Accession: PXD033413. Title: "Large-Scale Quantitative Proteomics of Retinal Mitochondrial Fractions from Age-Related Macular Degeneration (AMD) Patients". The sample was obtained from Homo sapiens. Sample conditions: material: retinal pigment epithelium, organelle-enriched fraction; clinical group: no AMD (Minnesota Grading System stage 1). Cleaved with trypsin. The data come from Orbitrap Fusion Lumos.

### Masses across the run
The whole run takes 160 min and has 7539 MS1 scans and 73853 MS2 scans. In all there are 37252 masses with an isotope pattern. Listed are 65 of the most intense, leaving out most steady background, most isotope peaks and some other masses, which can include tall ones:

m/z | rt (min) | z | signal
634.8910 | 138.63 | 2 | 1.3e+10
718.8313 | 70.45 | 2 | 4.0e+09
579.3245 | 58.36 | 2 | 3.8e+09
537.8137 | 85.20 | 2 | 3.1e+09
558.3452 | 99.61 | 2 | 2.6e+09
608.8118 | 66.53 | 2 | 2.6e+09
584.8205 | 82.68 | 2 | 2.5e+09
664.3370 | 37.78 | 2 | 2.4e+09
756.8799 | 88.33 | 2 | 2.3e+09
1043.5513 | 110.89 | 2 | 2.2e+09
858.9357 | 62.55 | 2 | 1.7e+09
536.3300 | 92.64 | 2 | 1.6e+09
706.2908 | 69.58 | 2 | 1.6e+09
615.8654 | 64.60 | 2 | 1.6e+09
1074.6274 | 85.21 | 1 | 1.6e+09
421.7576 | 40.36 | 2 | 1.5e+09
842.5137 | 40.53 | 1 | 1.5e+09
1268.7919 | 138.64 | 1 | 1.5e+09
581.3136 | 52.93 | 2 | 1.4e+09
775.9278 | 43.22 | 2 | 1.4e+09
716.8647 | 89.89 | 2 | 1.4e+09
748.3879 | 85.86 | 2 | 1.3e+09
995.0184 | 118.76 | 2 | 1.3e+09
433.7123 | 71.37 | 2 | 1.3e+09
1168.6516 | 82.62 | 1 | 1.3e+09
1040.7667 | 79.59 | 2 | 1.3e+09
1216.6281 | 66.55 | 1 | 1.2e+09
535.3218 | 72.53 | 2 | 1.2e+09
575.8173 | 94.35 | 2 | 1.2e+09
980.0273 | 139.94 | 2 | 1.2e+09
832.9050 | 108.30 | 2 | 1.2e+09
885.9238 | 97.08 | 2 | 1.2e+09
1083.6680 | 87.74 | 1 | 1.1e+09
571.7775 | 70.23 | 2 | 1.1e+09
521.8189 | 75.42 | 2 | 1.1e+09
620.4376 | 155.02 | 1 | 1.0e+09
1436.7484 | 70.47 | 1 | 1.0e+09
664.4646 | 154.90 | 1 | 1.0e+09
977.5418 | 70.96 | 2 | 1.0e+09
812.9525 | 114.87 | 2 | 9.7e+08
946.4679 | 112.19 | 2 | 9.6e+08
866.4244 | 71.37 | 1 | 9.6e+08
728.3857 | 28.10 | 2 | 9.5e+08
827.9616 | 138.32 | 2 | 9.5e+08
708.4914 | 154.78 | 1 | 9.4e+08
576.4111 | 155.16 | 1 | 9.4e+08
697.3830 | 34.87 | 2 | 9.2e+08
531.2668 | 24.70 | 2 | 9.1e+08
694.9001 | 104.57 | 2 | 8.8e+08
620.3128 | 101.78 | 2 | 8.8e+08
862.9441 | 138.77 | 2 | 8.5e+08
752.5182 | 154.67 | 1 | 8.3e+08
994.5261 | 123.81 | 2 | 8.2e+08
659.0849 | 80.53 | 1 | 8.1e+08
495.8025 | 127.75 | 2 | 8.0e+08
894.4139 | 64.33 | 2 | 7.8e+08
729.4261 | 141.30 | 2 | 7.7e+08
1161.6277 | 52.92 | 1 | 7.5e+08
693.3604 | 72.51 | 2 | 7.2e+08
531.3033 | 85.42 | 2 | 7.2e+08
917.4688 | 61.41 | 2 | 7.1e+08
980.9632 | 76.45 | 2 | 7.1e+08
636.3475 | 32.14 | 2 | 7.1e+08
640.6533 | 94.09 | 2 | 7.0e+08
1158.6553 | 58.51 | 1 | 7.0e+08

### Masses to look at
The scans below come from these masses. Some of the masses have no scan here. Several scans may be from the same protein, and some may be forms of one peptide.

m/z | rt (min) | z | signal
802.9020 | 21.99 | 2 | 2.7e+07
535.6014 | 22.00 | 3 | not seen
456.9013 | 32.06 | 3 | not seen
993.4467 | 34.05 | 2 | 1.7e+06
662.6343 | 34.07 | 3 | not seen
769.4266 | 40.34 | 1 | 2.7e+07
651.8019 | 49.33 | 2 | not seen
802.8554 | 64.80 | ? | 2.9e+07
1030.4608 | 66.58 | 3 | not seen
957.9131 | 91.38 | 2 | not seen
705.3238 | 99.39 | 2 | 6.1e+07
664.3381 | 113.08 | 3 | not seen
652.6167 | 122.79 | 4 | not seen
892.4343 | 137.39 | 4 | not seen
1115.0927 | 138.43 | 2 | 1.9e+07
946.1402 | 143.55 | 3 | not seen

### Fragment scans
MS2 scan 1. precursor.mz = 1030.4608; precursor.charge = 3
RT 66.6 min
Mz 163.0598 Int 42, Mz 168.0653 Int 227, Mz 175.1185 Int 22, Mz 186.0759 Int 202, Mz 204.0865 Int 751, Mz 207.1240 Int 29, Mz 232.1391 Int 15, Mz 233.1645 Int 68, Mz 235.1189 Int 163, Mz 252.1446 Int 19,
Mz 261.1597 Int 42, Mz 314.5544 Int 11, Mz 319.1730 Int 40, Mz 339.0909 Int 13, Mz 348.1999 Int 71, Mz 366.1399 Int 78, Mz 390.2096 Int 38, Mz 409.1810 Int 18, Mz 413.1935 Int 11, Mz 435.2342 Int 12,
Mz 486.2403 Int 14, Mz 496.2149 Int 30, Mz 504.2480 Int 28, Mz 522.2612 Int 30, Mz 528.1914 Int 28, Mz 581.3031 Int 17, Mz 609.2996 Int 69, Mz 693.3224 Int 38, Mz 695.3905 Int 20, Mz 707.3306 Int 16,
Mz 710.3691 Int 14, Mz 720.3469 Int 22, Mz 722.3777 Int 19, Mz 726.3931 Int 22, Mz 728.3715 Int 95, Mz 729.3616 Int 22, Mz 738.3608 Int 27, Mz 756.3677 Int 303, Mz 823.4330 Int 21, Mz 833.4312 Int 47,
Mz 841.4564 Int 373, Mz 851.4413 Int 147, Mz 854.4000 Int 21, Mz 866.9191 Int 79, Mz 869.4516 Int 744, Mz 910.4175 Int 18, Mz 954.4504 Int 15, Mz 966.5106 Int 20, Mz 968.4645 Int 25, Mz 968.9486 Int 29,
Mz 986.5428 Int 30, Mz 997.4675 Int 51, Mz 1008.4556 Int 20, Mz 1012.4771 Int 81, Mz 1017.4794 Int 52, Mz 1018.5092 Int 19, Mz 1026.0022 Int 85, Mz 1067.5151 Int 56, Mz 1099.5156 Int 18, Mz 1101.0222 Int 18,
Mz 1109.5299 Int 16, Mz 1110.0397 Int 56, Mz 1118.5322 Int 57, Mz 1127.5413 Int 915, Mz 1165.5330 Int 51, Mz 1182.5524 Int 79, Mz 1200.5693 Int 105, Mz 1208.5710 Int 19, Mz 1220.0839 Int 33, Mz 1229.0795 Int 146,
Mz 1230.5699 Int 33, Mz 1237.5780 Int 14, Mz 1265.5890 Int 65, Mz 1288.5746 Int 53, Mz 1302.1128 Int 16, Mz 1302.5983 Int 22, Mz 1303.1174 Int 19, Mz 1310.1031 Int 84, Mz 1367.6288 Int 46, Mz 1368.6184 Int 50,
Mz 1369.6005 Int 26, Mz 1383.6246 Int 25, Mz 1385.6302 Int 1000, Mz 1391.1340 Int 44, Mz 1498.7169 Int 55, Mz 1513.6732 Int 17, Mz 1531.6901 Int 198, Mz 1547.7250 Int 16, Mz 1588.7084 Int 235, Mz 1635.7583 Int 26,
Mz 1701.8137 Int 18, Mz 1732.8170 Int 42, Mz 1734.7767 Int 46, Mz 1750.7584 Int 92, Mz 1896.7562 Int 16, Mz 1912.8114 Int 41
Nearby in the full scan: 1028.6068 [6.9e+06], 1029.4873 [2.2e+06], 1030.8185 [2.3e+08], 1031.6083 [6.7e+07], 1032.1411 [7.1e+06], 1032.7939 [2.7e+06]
What it could be:
1. FLSSSPHLPPSSYFN(HexNAc2Hex3Fuc1)ASGR [fairly confident]
Peak annotations: 168.0653 = oxonium HexNAc-2H2O, 175.1185 = y1, 186.0759 = oxonium HexNAc-H2O, 204.0865 = oxonium HexNAc, 207.1240 = internal-PH-28, 232.1391 = y2, 233.1645 = a2, 235.1189 = internal-PH, 261.1597 = b2, 319.1730 = y3, 348.1999 = internal-PHL, 366.1399 = oxonium HexHexNAc, 390.2096 = y4, 409.1810 = internal-SSPH, 435.2342 = b8^2+, 486.2403 = y5-18, 496.2149 = internal-YFNA, 504.2480 = y5, 522.2612 = b5, 528.1914 = oxonium Hex2HexNAc, 728.3715 = a7, 738.3608 = b7-18, 756.3677 = b7, 841.4564 = a8, 851.4413 = b8-18, 866.9191 = b16^2+, 869.4516 = b8, 966.5106 = b9, 1026.0022 = Y0^2+, 1127.5413 = Y1^2+, 1165.5330 = y11-17, 1182.5524 = y11, 1200.5693 = Y1+Fuc^2+, 1229.0795 = Y2^2+, 1302.1128 = Y2+Fuc^2+, 1310.1031 = Y3^2+, 1391.1340 = Y4^2+, 1732.8170 = b16

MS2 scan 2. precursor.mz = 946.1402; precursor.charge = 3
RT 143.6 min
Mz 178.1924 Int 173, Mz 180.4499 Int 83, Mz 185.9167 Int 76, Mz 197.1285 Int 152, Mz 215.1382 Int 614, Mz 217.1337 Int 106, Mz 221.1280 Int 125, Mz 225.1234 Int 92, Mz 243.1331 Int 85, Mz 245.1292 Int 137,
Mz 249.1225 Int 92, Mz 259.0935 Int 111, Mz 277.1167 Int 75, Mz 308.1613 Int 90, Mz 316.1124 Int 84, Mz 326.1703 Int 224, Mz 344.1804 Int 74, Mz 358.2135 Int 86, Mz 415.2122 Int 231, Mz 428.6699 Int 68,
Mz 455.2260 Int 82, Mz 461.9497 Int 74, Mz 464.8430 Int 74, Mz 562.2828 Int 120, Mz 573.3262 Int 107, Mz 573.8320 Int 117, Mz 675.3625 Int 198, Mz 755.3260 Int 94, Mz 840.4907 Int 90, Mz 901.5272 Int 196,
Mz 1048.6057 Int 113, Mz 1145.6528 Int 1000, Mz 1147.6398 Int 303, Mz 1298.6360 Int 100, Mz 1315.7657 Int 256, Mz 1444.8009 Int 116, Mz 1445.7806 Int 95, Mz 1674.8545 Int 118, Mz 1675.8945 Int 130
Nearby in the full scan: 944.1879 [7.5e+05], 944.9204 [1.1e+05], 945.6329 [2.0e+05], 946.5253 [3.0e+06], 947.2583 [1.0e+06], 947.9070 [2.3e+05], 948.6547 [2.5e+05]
What it could be:
1. EITFENGEELTEEGLPFLILFHMK [fairly confident]
Peak annotations: 215.1382 = a2, 217.1337 = internal-PF-28, 221.1280 = internal-TF-28, 225.1234 = b2-18, 243.1331 = b2, 245.1292 = internal-PF, 249.1225 = internal-TF, 259.0935 = internal-EE, 277.1167 = internal-FE, 316.1124 = internal-GEE, 326.1703 = b3-18, 344.1804 = b3, 358.2135 = internal-LPF, 415.2122 = y3, 562.2828 = y4, 573.3262 = y9^2+, 573.8320 = y9^2+ iso1, 675.3625 = y5, 901.5272 = y7, 1048.6057 = y8, 1145.6528 = y9, 1315.7657 = y11, 1444.8009 = y12

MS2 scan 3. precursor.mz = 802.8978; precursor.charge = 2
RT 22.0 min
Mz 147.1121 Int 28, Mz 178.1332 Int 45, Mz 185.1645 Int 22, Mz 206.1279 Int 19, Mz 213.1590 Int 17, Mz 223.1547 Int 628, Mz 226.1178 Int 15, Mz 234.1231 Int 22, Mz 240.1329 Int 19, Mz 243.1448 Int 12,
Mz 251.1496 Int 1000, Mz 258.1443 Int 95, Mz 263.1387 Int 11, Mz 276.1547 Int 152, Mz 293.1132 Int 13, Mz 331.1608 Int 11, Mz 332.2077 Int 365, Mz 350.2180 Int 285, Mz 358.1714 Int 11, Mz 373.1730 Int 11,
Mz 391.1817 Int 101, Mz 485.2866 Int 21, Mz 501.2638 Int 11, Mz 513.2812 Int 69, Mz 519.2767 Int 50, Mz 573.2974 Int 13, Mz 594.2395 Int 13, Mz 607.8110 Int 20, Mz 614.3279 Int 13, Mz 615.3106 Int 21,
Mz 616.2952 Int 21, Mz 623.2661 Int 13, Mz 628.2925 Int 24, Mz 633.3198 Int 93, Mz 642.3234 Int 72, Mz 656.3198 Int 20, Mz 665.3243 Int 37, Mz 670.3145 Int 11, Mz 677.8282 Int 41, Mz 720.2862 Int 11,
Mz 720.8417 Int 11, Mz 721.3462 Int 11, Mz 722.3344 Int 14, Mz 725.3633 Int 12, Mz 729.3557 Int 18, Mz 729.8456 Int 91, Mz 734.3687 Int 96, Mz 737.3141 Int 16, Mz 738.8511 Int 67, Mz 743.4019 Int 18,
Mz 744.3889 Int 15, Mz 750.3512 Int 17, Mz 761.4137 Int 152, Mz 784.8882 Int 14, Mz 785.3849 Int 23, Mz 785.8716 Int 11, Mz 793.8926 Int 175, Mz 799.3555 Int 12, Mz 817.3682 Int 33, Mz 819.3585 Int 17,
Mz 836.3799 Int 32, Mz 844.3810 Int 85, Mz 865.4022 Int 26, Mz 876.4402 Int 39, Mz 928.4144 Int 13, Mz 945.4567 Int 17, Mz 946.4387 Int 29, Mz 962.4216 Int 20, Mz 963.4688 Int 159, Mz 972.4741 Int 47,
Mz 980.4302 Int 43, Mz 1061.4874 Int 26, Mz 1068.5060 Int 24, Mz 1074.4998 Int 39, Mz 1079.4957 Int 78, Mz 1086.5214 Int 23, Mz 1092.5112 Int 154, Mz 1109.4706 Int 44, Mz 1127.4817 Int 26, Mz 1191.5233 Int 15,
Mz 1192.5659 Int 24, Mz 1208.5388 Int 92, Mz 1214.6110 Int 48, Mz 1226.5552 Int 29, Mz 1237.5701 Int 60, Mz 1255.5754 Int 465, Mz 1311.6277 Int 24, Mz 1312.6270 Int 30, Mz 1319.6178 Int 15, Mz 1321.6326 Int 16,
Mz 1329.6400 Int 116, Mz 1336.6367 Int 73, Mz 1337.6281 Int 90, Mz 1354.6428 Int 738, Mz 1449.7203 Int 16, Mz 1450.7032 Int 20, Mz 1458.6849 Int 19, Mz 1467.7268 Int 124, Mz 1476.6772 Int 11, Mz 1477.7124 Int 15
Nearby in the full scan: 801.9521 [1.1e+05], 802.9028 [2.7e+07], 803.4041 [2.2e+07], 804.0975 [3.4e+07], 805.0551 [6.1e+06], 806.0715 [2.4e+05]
What it could be:
1. HLVYESDKNKDEK [confident]
Peak annotations: 147.1121 = y1, 185.1645 = internal-LV-28, 213.1590 = internal-LV, 223.1547 = a2, 243.1448 = internal-KN, 251.1496 = b2, 258.1443 = y2-18, 263.1387 = internal-VY, 276.1547 = y2, 293.1132 = internal-YE, 331.1608 = internal-SDK, 332.2077 = b3-18, 350.2180 = b3, 358.1714 = internal-DKN, 373.1730 = y3-18, 391.1817 = y3, 485.2866 = a4, 501.2638 = y4-18, 513.2812 = b4, 519.2767 = y4, 607.8110 = b10^2+, 614.3279 = a5, 615.3106 = y5-18, 616.2952 = y5-17, 628.2925 = y10^2+, 633.3198 = y5, 642.3234 = b5, 656.3198 = b11-18^2+, 665.3243 = b11^2+, 677.8282 = y11^2+, 720.8417 = b12-18^2+, 721.3462 = b12-18^2+ iso1, 725.3633 = y12-18^2+, 729.3557 = b6, 729.8456 = b12^2+, 734.3687 = y12^2+, 743.4019 = y6-18, 744.3889 = y6-17, 761.4137 = y6, 793.8926 = precursor-18^2+, 844.3810 = b7, 876.4402 = y7, 945.4567 = y8-18, 946.4387 = y8-17, 963.4688 = y8, 972.4741 = b8, 1068.5060 = b9-18, 1074.4998 = y9-18, 1086.5214 = b9, 1092.5112 = y9, 1214.6110 = b10, 1237.5701 = y10-18, 1255.5754 = y10, 1311.6277 = b11-18, 1312.6270 = b11-18 iso1, 1329.6400 = b11, 1336.6367 = y11-18, 1337.6281 = y11-17, 1354.6428 = y11, 1449.7203 = y12-18, 1450.7032 = y12-17, 1458.6849 = b12, 1467.7268 = y12

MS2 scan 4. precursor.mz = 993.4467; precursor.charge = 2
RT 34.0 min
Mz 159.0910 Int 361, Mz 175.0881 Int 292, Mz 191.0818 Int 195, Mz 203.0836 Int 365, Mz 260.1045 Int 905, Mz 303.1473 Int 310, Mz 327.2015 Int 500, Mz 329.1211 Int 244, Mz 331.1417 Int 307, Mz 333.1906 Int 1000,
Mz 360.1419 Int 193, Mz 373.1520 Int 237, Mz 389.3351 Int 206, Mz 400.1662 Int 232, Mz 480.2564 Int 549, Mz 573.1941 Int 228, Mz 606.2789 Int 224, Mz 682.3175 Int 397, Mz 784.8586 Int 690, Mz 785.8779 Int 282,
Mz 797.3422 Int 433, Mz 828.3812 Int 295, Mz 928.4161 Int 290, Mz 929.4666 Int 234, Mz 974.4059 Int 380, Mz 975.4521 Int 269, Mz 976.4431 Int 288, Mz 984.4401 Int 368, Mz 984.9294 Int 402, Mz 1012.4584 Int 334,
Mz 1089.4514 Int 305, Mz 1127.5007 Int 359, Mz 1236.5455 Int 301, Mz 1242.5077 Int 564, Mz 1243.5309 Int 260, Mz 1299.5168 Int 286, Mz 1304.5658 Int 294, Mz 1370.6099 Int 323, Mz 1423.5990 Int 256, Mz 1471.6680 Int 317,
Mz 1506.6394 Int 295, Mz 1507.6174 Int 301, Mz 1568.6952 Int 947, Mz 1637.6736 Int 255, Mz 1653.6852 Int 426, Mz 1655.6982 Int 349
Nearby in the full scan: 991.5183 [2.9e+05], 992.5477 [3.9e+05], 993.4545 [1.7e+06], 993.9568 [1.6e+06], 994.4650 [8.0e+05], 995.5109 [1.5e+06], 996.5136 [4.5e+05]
What it could be:
1. MAGASPTKDDSKDSDFWK [confident]
Peak annotations: 159.0910 = immonium W, 175.0881 = a2, 203.0836 = b2, 260.1045 = b3, 303.1473 = a4, 327.2015 = internal-PTK, 331.1417 = b4, 333.1906 = y2, 400.1662 = b5-18, 480.2564 = y3, 682.3175 = y5, 784.8586 = y13^2+, 797.3422 = y6, 828.3812 = y14^2+, 974.4059 = b10, 984.4401 = precursor-18^2+, 984.9294 = precursor-17^2+, 1012.4584 = y8, 1127.5007 = y9, 1242.5077 = y10, 1304.5658 = b13, 1370.6099 = y11, 1471.6680 = y12, 1506.6394 = b15, 1568.6952 = y13, 1653.6852 = b16

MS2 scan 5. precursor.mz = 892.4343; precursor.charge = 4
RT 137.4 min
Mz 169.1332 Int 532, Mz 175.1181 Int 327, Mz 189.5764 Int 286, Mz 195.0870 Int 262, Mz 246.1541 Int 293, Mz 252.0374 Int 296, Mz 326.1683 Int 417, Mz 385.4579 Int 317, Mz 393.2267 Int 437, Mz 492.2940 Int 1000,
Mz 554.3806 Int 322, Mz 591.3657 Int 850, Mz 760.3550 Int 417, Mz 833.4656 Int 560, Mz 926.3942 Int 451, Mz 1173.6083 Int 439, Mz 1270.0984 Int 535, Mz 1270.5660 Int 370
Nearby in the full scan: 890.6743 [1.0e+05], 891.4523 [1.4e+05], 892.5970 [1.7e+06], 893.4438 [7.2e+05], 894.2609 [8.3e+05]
What it could be:
1. FSQM(ox)LHPIFEEASDVIKEEFPNENQVVFAR [fairly confident]
Peak annotations: 175.1181 = y1, 246.1541 = y2, 393.2267 = y3, 492.2940 = y4, 591.3657 = y5, 760.3550 = b6, 833.4656 = y7, 1173.6083 = y10

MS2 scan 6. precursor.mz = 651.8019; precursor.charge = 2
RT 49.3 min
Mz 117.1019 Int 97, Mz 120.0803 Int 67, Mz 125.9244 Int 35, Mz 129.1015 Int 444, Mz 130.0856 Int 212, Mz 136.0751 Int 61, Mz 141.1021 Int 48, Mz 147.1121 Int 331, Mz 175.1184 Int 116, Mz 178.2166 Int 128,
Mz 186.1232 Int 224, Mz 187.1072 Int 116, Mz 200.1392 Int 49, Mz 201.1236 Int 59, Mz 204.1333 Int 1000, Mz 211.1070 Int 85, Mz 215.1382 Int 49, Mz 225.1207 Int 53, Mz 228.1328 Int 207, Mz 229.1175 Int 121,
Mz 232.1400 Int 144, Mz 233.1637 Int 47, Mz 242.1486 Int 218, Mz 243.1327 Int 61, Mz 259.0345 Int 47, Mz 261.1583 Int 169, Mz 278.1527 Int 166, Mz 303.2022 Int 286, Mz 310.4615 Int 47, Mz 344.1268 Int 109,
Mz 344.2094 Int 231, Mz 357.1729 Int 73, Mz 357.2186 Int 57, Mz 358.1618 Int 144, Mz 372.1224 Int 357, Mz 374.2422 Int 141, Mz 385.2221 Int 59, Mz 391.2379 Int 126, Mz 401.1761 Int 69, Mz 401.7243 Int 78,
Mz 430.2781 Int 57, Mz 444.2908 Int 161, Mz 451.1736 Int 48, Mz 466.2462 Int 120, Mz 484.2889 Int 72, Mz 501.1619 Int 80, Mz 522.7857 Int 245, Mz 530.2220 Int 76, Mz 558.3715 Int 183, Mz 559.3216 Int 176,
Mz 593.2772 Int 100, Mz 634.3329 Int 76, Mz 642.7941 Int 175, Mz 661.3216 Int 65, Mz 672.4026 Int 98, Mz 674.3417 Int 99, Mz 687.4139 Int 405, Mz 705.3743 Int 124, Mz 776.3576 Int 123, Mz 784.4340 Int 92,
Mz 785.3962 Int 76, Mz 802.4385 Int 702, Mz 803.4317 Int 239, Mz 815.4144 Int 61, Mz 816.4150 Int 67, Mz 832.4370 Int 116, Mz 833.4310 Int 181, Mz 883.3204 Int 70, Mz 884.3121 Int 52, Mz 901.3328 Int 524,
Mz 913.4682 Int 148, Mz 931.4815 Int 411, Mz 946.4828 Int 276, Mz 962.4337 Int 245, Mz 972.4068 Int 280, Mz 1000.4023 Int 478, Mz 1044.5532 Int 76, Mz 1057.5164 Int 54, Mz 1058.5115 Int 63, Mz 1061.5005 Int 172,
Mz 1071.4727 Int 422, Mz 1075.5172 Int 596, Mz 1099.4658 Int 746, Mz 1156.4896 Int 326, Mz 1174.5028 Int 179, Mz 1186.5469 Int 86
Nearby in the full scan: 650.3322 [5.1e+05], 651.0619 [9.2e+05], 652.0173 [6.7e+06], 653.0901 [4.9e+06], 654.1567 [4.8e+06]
What it could be:
1. C(pyrocam)DLEDERVVGK [leaning]
Peak annotations: 129.1015 = y1-18, 130.0856 = y1-17, 147.1121 = y1, 186.1232 = y2-18, 187.1072 = y2-17, 201.1236 = internal-DL-28, 204.1333 = y2, 215.1382 = internal-LE-28, 225.1207 = internal-LE-18, 229.1175 = internal-DL, 243.1327 = internal-LE, 259.0345 = b2, 303.2022 = y3, 344.1268 = a3, 344.2094 = y6^2+, 358.1618 = internal-DLE, 372.1224 = b3, 401.1761 = internal-DER, 401.7243 = y7^2+, 451.1736 = b7^2+, 466.2462 = y8^2+, 484.2889 = internal-ERVV, 501.1619 = b4, 522.7857 = y9^2+, 530.2220 = internal-EDER, 558.3715 = y5, 642.7941 = precursor-18^2+, 687.4139 = y6, 784.4340 = y7-18, 802.4385 = y7, 883.3204 = b7-18, 884.3121 = b7-17, 901.3328 = b7, 913.4682 = y8-18, 931.4815 = y8, 972.4068 = a8, 1000.4023 = b8, 1044.5532 = y9, 1071.4727 = a9, 1099.4658 = b9, 1156.4896 = b10

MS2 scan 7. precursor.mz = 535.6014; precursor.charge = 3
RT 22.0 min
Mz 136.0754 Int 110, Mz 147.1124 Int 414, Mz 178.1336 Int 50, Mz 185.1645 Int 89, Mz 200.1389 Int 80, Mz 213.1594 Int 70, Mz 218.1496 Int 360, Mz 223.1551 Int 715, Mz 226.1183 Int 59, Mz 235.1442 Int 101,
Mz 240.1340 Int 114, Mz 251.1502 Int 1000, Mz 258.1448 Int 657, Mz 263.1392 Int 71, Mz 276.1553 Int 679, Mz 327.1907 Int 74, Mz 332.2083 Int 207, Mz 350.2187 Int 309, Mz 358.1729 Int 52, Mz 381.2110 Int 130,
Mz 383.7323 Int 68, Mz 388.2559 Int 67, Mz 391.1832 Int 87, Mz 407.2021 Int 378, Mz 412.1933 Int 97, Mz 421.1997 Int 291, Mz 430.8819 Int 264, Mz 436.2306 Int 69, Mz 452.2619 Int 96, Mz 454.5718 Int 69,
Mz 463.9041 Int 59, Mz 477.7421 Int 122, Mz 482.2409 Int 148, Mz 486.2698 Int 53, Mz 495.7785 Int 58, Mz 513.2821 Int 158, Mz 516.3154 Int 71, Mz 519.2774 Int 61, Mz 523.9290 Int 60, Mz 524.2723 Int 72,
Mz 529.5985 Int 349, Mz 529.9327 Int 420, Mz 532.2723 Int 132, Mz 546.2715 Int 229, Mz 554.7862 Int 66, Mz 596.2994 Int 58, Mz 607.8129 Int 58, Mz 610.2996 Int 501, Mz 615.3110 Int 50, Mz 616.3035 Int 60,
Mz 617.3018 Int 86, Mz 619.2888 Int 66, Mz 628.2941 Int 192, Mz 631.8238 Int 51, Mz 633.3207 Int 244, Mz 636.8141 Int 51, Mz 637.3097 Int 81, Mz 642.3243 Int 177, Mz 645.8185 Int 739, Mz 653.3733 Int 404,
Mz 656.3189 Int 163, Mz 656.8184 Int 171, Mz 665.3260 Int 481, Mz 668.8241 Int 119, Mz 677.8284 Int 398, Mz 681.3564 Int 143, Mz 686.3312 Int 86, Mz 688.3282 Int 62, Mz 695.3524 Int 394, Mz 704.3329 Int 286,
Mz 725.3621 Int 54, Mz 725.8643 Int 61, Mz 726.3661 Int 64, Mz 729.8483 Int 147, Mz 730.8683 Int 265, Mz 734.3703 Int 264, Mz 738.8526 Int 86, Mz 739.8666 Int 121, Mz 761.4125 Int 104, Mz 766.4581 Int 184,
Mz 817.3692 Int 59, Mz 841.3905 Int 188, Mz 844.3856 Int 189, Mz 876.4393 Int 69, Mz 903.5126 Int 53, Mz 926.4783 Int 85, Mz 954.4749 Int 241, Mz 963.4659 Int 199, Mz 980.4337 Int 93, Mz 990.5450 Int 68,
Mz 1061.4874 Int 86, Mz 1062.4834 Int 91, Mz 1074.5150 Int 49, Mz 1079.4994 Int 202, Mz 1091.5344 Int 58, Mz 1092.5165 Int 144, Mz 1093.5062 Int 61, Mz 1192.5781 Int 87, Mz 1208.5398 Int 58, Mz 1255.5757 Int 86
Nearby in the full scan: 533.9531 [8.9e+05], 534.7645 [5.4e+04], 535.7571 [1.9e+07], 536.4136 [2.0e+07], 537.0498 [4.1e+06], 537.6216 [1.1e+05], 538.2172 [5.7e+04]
Same neutral mass as scan 3, at another charge and at about the same time. Shared peaks include that scan's y6, y7, y8, y9, y10, y10^2+, y11^2+ and y12^2+.
What it could be:
1. HLVYESDKNKDEK [confident]
Peak annotations: 136.0754 = immonium Y, 147.1124 = y1, 185.1645 = internal-LV-28, 213.1594 = internal-LV, 223.1551 = a2, 235.1442 = internal-VY-28, 251.1502 = b2, 258.1448 = y2-18, 263.1392 = internal-VY, 276.1553 = y2, 332.2083 = b3-18, 350.2187 = b3, 358.1729 = internal-DKN, 381.2110 = y6^2+, 391.1832 = y3, 477.7421 = b8-18^2+, 482.2409 = y8^2+, 486.2698 = internal-DKNK, 513.2821 = b4, 519.2774 = y4, 529.5985 = precursor-18^3+, 529.9327 = precursor-18^3+ iso1, 607.8129 = b10^2+, 615.3110 = y5-18, 619.2888 = y10-18^2+, 628.2941 = y10^2+, 633.3207 = y5, 642.3243 = b5, 656.3189 = b11-18^2+, 656.8184 = b11-17^2+, 665.3260 = b11^2+, 668.8241 = y11-18^2+, 677.8284 = y11^2+, 725.3621 = y12-18^2+, 725.8643 = y12-18^2+ iso1, 726.3661 = y12-18^2+ iso2, 729.8483 = b12^2+, 734.3703 = y12^2+, 761.4125 = y6, 844.3856 = b7, 876.4393 = y7, 954.4749 = b8-18, 963.4659 = y8, 1074.5150 = y9-18, 1092.5165 = y9, 1255.5757 = y10
Likely co-fragmented peptide: RGSNTTSHLHQAVAK, charge 3, m/z 536.28; its peaks: 218.1496 = y2, 388.2559 = y4, 516.3154 = y5, 617.3018 = b6, 653.3733 = y6, 704.3329 = b7, 766.4581 = y7, 841.3905 = b8, 903.5126 = y8, 990.5450 = y9, 1091.5344 = b10

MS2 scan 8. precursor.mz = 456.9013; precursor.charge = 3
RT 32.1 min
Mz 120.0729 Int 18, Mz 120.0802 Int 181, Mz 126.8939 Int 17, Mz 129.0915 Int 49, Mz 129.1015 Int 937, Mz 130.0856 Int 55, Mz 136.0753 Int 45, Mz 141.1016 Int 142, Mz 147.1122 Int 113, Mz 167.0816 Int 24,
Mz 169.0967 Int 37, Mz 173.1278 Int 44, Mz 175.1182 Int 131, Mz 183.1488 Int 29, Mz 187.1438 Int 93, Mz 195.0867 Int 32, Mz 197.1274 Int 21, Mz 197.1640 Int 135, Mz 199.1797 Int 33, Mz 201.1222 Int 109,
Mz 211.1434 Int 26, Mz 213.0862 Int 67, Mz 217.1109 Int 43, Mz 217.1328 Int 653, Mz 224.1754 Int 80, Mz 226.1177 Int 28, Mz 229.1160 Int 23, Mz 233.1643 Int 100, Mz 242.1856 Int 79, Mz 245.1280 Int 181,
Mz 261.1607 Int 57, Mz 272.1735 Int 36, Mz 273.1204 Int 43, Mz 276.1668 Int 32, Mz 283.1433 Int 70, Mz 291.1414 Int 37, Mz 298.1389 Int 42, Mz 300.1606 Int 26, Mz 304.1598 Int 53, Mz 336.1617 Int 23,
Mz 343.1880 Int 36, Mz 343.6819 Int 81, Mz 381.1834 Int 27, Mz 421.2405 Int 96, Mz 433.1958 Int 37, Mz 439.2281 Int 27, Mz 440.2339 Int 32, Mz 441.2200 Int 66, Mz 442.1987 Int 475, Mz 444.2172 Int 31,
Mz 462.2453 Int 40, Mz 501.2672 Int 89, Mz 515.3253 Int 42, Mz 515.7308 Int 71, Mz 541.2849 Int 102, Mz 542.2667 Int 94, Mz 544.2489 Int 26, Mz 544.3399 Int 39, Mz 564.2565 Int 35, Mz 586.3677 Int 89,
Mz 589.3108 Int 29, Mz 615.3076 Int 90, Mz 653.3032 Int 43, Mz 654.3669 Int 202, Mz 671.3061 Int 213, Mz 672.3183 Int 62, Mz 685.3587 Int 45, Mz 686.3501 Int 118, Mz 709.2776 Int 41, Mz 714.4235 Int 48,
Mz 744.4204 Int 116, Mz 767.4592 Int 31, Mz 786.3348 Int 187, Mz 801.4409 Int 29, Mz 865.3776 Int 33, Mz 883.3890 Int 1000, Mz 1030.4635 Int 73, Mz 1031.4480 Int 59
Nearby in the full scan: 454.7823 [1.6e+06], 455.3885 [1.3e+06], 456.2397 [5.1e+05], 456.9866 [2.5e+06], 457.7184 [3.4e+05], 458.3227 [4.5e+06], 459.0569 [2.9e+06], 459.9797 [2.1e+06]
What it could be:
1. KLPFPDETHER [confident]
Peak annotations: 120.0802 = immonium F, 175.1182 = y1, 224.1754 = b2-18, 242.1856 = b2, 304.1598 = y2, 336.1617 = y5^2+, 433.1958 = y7-18^2+, 441.2200 = y3, 442.1987 = y7^2+, 515.7308 = y8^2+, 542.2667 = y4, 564.2565 = y9^2+, 653.3032 = y5-18, 671.3061 = y5, 709.2776 = internal-PDETHE, 786.3348 = y6, 865.3776 = y7-18, 883.3890 = y7, 1030.4635 = y8

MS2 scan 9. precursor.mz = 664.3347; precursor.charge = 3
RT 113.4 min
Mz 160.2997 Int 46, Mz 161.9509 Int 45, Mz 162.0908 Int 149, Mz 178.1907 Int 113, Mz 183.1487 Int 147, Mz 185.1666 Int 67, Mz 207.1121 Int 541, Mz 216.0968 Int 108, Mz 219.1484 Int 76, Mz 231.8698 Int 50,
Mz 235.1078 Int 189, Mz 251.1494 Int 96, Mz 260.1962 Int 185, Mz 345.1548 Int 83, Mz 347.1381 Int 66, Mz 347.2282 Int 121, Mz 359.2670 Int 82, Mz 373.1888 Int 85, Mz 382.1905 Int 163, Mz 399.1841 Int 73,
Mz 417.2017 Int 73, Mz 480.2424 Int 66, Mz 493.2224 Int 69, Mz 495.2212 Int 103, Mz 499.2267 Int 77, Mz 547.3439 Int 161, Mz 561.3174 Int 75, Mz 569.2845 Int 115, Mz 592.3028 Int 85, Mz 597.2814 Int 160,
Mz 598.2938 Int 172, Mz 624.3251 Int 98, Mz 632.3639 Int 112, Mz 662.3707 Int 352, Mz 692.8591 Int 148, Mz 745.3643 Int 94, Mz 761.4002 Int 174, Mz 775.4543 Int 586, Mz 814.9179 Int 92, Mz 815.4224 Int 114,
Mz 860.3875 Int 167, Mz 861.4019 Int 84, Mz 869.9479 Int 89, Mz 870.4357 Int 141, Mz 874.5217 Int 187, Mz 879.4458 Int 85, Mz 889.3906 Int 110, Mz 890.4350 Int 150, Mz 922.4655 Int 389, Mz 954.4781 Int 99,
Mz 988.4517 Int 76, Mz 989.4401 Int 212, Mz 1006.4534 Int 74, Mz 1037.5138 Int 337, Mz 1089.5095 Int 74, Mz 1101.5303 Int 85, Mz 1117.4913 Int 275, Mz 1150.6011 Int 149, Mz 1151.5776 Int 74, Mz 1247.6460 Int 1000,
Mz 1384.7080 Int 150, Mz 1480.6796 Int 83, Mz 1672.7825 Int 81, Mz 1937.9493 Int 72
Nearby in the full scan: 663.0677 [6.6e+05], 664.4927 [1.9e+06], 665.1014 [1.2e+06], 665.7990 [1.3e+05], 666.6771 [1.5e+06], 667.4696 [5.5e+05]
What it could be:
1. FSQMLHPIFEEASDVIK [confident]
Peak annotations: 207.1121 = a2, 216.0968 = internal-SQ, 235.1078 = b2, 251.1494 = internal-LH, 260.1962 = y2, 345.1548 = b3-18, 347.1381 = internal-SQM, 359.2670 = y3, 373.1888 = internal-QML, 382.1905 = internal-MLH, 561.3174 = y5, 624.3251 = y11^2+, 632.3639 = y6, 692.8591 = y12^2+, 761.4002 = y7, 814.9179 = y14^2+, 815.4224 = y14^2+ iso1, 869.9479 = y15-18^2+, 870.4357 = y15-17^2+, 890.4350 = y8, 922.4655 = y16^2+, 954.4781 = b8, 1037.5138 = y9, 1150.6011 = y10, 1247.6460 = y11, 1384.7080 = y12

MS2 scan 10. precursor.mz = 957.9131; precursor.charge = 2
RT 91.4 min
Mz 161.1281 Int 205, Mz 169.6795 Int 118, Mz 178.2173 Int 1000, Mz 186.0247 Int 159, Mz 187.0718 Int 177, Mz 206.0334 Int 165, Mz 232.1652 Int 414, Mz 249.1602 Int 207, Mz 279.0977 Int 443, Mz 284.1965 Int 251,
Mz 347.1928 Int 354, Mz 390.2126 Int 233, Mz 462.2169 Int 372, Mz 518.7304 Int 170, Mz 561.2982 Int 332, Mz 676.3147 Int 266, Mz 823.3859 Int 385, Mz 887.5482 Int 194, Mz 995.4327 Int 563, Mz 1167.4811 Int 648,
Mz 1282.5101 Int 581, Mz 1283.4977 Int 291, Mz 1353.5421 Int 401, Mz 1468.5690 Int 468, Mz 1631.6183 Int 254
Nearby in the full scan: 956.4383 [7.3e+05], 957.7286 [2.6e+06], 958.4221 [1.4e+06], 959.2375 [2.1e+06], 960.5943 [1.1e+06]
What it could be: unassigned

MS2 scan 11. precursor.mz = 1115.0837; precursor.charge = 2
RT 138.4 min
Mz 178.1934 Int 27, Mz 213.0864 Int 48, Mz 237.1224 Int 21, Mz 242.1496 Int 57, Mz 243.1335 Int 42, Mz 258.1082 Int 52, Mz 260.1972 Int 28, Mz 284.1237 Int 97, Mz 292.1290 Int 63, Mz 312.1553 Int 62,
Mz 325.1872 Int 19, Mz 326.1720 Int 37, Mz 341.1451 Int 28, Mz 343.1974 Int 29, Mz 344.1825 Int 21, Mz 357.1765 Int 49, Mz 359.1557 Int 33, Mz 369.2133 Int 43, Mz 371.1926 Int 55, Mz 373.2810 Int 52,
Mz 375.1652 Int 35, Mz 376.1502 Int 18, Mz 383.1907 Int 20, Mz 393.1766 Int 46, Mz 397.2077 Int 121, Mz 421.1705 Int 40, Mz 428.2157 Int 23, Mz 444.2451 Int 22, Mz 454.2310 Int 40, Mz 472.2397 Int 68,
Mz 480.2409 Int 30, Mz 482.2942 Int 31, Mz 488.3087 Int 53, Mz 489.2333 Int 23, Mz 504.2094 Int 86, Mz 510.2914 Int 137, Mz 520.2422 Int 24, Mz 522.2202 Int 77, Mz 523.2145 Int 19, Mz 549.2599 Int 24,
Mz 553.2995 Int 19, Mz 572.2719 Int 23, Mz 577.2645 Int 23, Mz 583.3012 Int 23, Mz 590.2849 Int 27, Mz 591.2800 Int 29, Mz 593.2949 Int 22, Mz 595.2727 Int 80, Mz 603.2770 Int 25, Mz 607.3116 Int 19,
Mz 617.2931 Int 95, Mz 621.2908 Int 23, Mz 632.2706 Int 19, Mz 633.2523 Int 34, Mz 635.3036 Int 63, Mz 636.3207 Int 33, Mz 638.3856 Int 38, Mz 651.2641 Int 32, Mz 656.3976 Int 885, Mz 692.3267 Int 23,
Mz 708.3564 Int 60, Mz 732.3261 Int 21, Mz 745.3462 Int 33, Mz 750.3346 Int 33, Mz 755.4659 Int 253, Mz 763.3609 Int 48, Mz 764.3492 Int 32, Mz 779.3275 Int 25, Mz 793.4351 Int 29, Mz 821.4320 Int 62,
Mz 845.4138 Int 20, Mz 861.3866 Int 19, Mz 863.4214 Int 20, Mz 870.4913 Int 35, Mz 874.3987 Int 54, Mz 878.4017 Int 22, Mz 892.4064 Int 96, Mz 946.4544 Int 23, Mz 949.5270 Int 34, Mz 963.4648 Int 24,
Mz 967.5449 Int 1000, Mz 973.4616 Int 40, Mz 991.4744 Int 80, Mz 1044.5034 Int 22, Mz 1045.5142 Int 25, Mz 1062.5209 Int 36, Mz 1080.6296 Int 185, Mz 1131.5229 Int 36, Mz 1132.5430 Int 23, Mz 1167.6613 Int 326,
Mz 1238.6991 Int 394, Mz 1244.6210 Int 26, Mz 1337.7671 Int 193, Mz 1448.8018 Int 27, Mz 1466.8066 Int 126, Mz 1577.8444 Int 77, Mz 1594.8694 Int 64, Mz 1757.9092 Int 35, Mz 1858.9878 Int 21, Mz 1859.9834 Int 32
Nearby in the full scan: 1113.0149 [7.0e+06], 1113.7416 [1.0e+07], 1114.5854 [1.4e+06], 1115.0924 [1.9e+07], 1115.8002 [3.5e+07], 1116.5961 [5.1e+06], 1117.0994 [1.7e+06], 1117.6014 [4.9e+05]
What it could be:
1. GAIETYQEVASLPDVPADLLK [confident]
Peak annotations: 213.0864 = internal-PD, 242.1496 = b3, 243.1335 = internal-IE, 258.1082 = internal-QE, 260.1972 = y2, 284.1237 = internal-PAD, 292.1290 = internal-YQ, 312.1553 = internal-PDV, 326.1720 = internal-LPD, 343.1974 = a4, 344.1825 = internal-IET, 357.1765 = internal-QEV, 369.2133 = internal-ASLP, 371.1926 = b4, 373.2810 = y3, 375.1652 = internal-TYQ-18, 383.1907 = internal-DVPA, 393.1766 = internal-TYQ, 397.2077 = internal-PADL, 421.1705 = internal-YQE, 428.2157 = internal-QEVA, 444.2451 = a5, 454.2310 = b5-18, 472.2397 = b5, 488.3087 = y4, 510.2914 = internal-PADLL, 520.2422 = internal-YQEV, 522.2202 = internal-ETYQ, 595.2727 = internal-PDVPAD, 607.3116 = a6, 617.2931 = b6-18, 635.3036 = b6, 638.3856 = y6-18, 656.3976 = y6, 745.3462 = b7-18, 755.4659 = y7, 763.3609 = b7, 870.4913 = y8, 874.3987 = b8-18, 892.4064 = b8, 949.5270 = y9-18, 967.5449 = y9, 973.4616 = b9-18, 991.4744 = b9, 1044.5034 = b10-18, 1045.5142 = b10-18 iso1, 1080.6296 = y10, 1131.5229 = b11-18, 1167.6613 = y11, 1238.6991 = y12, 1244.6210 = b12-18, 1337.7671 = y13, 1448.8018 = y14-18, 1466.8066 = y14, 1577.8444 = y15-17, 1594.8694 = y15, 1858.9878 = y17, 1859.9834 = y17 iso1

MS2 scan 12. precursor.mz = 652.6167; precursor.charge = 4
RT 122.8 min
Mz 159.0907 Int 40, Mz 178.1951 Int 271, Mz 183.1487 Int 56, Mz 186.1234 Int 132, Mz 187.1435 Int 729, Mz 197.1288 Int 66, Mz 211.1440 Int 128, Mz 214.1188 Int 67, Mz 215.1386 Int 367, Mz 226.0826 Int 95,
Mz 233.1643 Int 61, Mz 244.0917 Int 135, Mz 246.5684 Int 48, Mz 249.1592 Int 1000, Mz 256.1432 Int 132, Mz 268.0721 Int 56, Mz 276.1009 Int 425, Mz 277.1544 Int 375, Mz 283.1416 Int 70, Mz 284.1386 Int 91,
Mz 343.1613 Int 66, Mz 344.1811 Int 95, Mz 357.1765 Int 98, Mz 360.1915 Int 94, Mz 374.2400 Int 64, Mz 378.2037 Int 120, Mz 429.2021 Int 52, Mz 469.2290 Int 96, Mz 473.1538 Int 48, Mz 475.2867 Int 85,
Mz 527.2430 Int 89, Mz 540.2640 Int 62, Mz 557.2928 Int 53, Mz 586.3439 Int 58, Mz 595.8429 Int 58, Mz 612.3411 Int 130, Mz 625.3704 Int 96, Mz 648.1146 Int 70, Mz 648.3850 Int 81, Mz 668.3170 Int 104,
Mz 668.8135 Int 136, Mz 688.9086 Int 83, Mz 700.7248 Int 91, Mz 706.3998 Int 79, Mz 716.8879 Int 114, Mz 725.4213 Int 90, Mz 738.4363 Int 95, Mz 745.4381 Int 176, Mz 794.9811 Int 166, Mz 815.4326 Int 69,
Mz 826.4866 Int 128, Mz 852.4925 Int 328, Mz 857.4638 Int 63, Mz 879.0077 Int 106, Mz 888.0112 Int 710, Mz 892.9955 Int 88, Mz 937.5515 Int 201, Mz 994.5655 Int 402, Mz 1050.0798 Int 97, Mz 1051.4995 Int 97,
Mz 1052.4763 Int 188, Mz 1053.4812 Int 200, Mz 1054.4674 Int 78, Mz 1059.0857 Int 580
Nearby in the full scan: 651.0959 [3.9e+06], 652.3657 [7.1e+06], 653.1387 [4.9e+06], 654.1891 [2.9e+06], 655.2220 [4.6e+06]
What it could be:
1. YLTLENVADLVRPSPLTLHTVQK [confident]
Peak annotations: 183.1487 = internal-PL-28, 186.1234 = internal-NV-28, 187.1435 = internal-LT-28, 197.1288 = internal-LT-18, 211.1440 = internal-PL, 214.1188 = internal-NV, 215.1386 = internal-LT, 226.0826 = internal-EN-18, 244.0917 = internal-EN, 249.1592 = a2, 277.1544 = b2, 343.1613 = internal-ENV, 344.1811 = internal-TLE, 357.1765 = internal-LEN, 360.1915 = b3-18, 374.2400 = y3, 378.2037 = b3, 475.2867 = y4, 612.3411 = y5, 625.3704 = y17^3+, 648.1146 = precursor-18^4+, 688.9086 = y12^2+, 706.3998 = y19^3+, 725.4213 = y6, 738.4363 = y13^2+, 794.9811 = y14^2+, 815.4326 = b7-18, 826.4866 = y7, 852.4925 = y15^2+, 879.0077 = y16-18^2+, 888.0112 = y16^2+, 937.5515 = y17^2+, 994.5655 = y18^2+, 1050.0798 = y19-18^2+, 1059.0857 = y19^2+

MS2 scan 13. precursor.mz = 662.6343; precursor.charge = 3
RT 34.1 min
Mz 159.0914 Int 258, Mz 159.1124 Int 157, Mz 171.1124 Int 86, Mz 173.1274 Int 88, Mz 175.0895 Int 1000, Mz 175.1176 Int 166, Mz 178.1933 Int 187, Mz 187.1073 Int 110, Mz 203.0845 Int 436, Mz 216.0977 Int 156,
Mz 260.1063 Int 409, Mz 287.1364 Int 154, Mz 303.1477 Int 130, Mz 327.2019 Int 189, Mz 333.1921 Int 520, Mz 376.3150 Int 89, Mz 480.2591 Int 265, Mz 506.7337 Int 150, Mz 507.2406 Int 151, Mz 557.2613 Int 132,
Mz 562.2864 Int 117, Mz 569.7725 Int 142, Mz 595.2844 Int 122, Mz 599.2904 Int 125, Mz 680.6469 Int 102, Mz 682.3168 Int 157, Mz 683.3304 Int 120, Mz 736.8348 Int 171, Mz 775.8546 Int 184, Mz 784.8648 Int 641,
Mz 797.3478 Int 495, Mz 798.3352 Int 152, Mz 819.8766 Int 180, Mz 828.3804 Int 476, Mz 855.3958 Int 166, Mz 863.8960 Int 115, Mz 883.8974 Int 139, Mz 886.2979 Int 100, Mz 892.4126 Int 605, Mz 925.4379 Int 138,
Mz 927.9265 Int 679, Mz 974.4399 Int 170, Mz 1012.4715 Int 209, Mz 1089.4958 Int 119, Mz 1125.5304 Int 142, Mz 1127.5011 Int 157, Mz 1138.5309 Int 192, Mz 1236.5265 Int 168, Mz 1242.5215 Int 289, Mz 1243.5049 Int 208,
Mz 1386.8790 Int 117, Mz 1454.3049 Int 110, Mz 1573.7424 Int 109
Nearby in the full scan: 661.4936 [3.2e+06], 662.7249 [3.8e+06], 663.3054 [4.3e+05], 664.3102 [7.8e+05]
The same neutral mass as scan 4, at another charge and at about the same time. The peaks in common include scan 4's y3, y5, y6, y8, y9, y10, y13^2+ and y14^2+.
What it could be:
1. MAGASPTKDDSKDSDFWK [confident]
Peak annotations: 159.0914 = immonium W, 175.0895 = a2, 203.0845 = b2, 216.0977 = internal-GAS, 260.1063 = b3, 287.1364 = internal-AGAS, 327.2019 = internal-PTK, 333.1921 = y2, 480.2591 = y3, 506.7337 = y8^2+, 595.2844 = y4, 682.3168 = y5, 775.8546 = y13-18^2+, 784.8648 = y13^2+, 797.3478 = y6, 819.8766 = y14-17^2+, 828.3804 = y14^2+, 855.3958 = y15-17^2+, 863.8960 = y15^2+, 883.8974 = y16-17^2+, 892.4126 = y16^2+, 925.4379 = y7, 927.9265 = y17^2+, 1012.4715 = y8, 1127.5011 = y9, 1242.5215 = y10

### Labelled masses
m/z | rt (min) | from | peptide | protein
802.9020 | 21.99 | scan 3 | HLVYESDKNKDEK | RCN1
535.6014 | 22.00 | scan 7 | HLVYESDKNKDEK | RCN1
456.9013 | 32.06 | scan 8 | KLPFPDETHER | GPAA1
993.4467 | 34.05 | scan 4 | MAGASPTKDDSKDSDFWK | OS9
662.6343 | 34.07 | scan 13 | MAGASPTKDDSKDSDFWK | OS9
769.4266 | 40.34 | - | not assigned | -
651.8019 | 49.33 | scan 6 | C(pyrocam)DLEDERVVGK (uncertain) | RAP1B (or a close relative), if the peptide is right
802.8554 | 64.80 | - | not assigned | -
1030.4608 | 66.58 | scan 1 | FLSSSPHLPPSSYFN(HexNAc2Hex3Fuc1)ASGR | TPP1
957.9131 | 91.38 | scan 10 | not assigned | -
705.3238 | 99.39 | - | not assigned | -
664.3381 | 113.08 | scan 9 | FSQMLHPIFEEASDVIK | ERP44
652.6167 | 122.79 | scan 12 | YLTLENVADLVRPSPLTLHTVQK | TPP1
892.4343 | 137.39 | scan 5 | FSQM(ox)LHPIFEEASDVIKEEFPNENQVVFAR | ERP44
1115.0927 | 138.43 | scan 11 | GAIETYQEVASLPDVPADLLK | ASPH
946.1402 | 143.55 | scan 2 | EITFENGEELTEEGLPFLILFHMK | ERP44

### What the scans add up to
- Scans 1 and 12: 2 peptides of Tripeptidyl-peptidase 1 (TPP1, O14773). These scans cover residues 79-101 and 429-447 of its 563 residues.
- Scans 2, 5 and 9: 3 peptides of Endoplasmic reticulum resident protein 44 (ERP44, Q9BS26). These scans cover residues 60-89 and 247-270 of its 406 residues.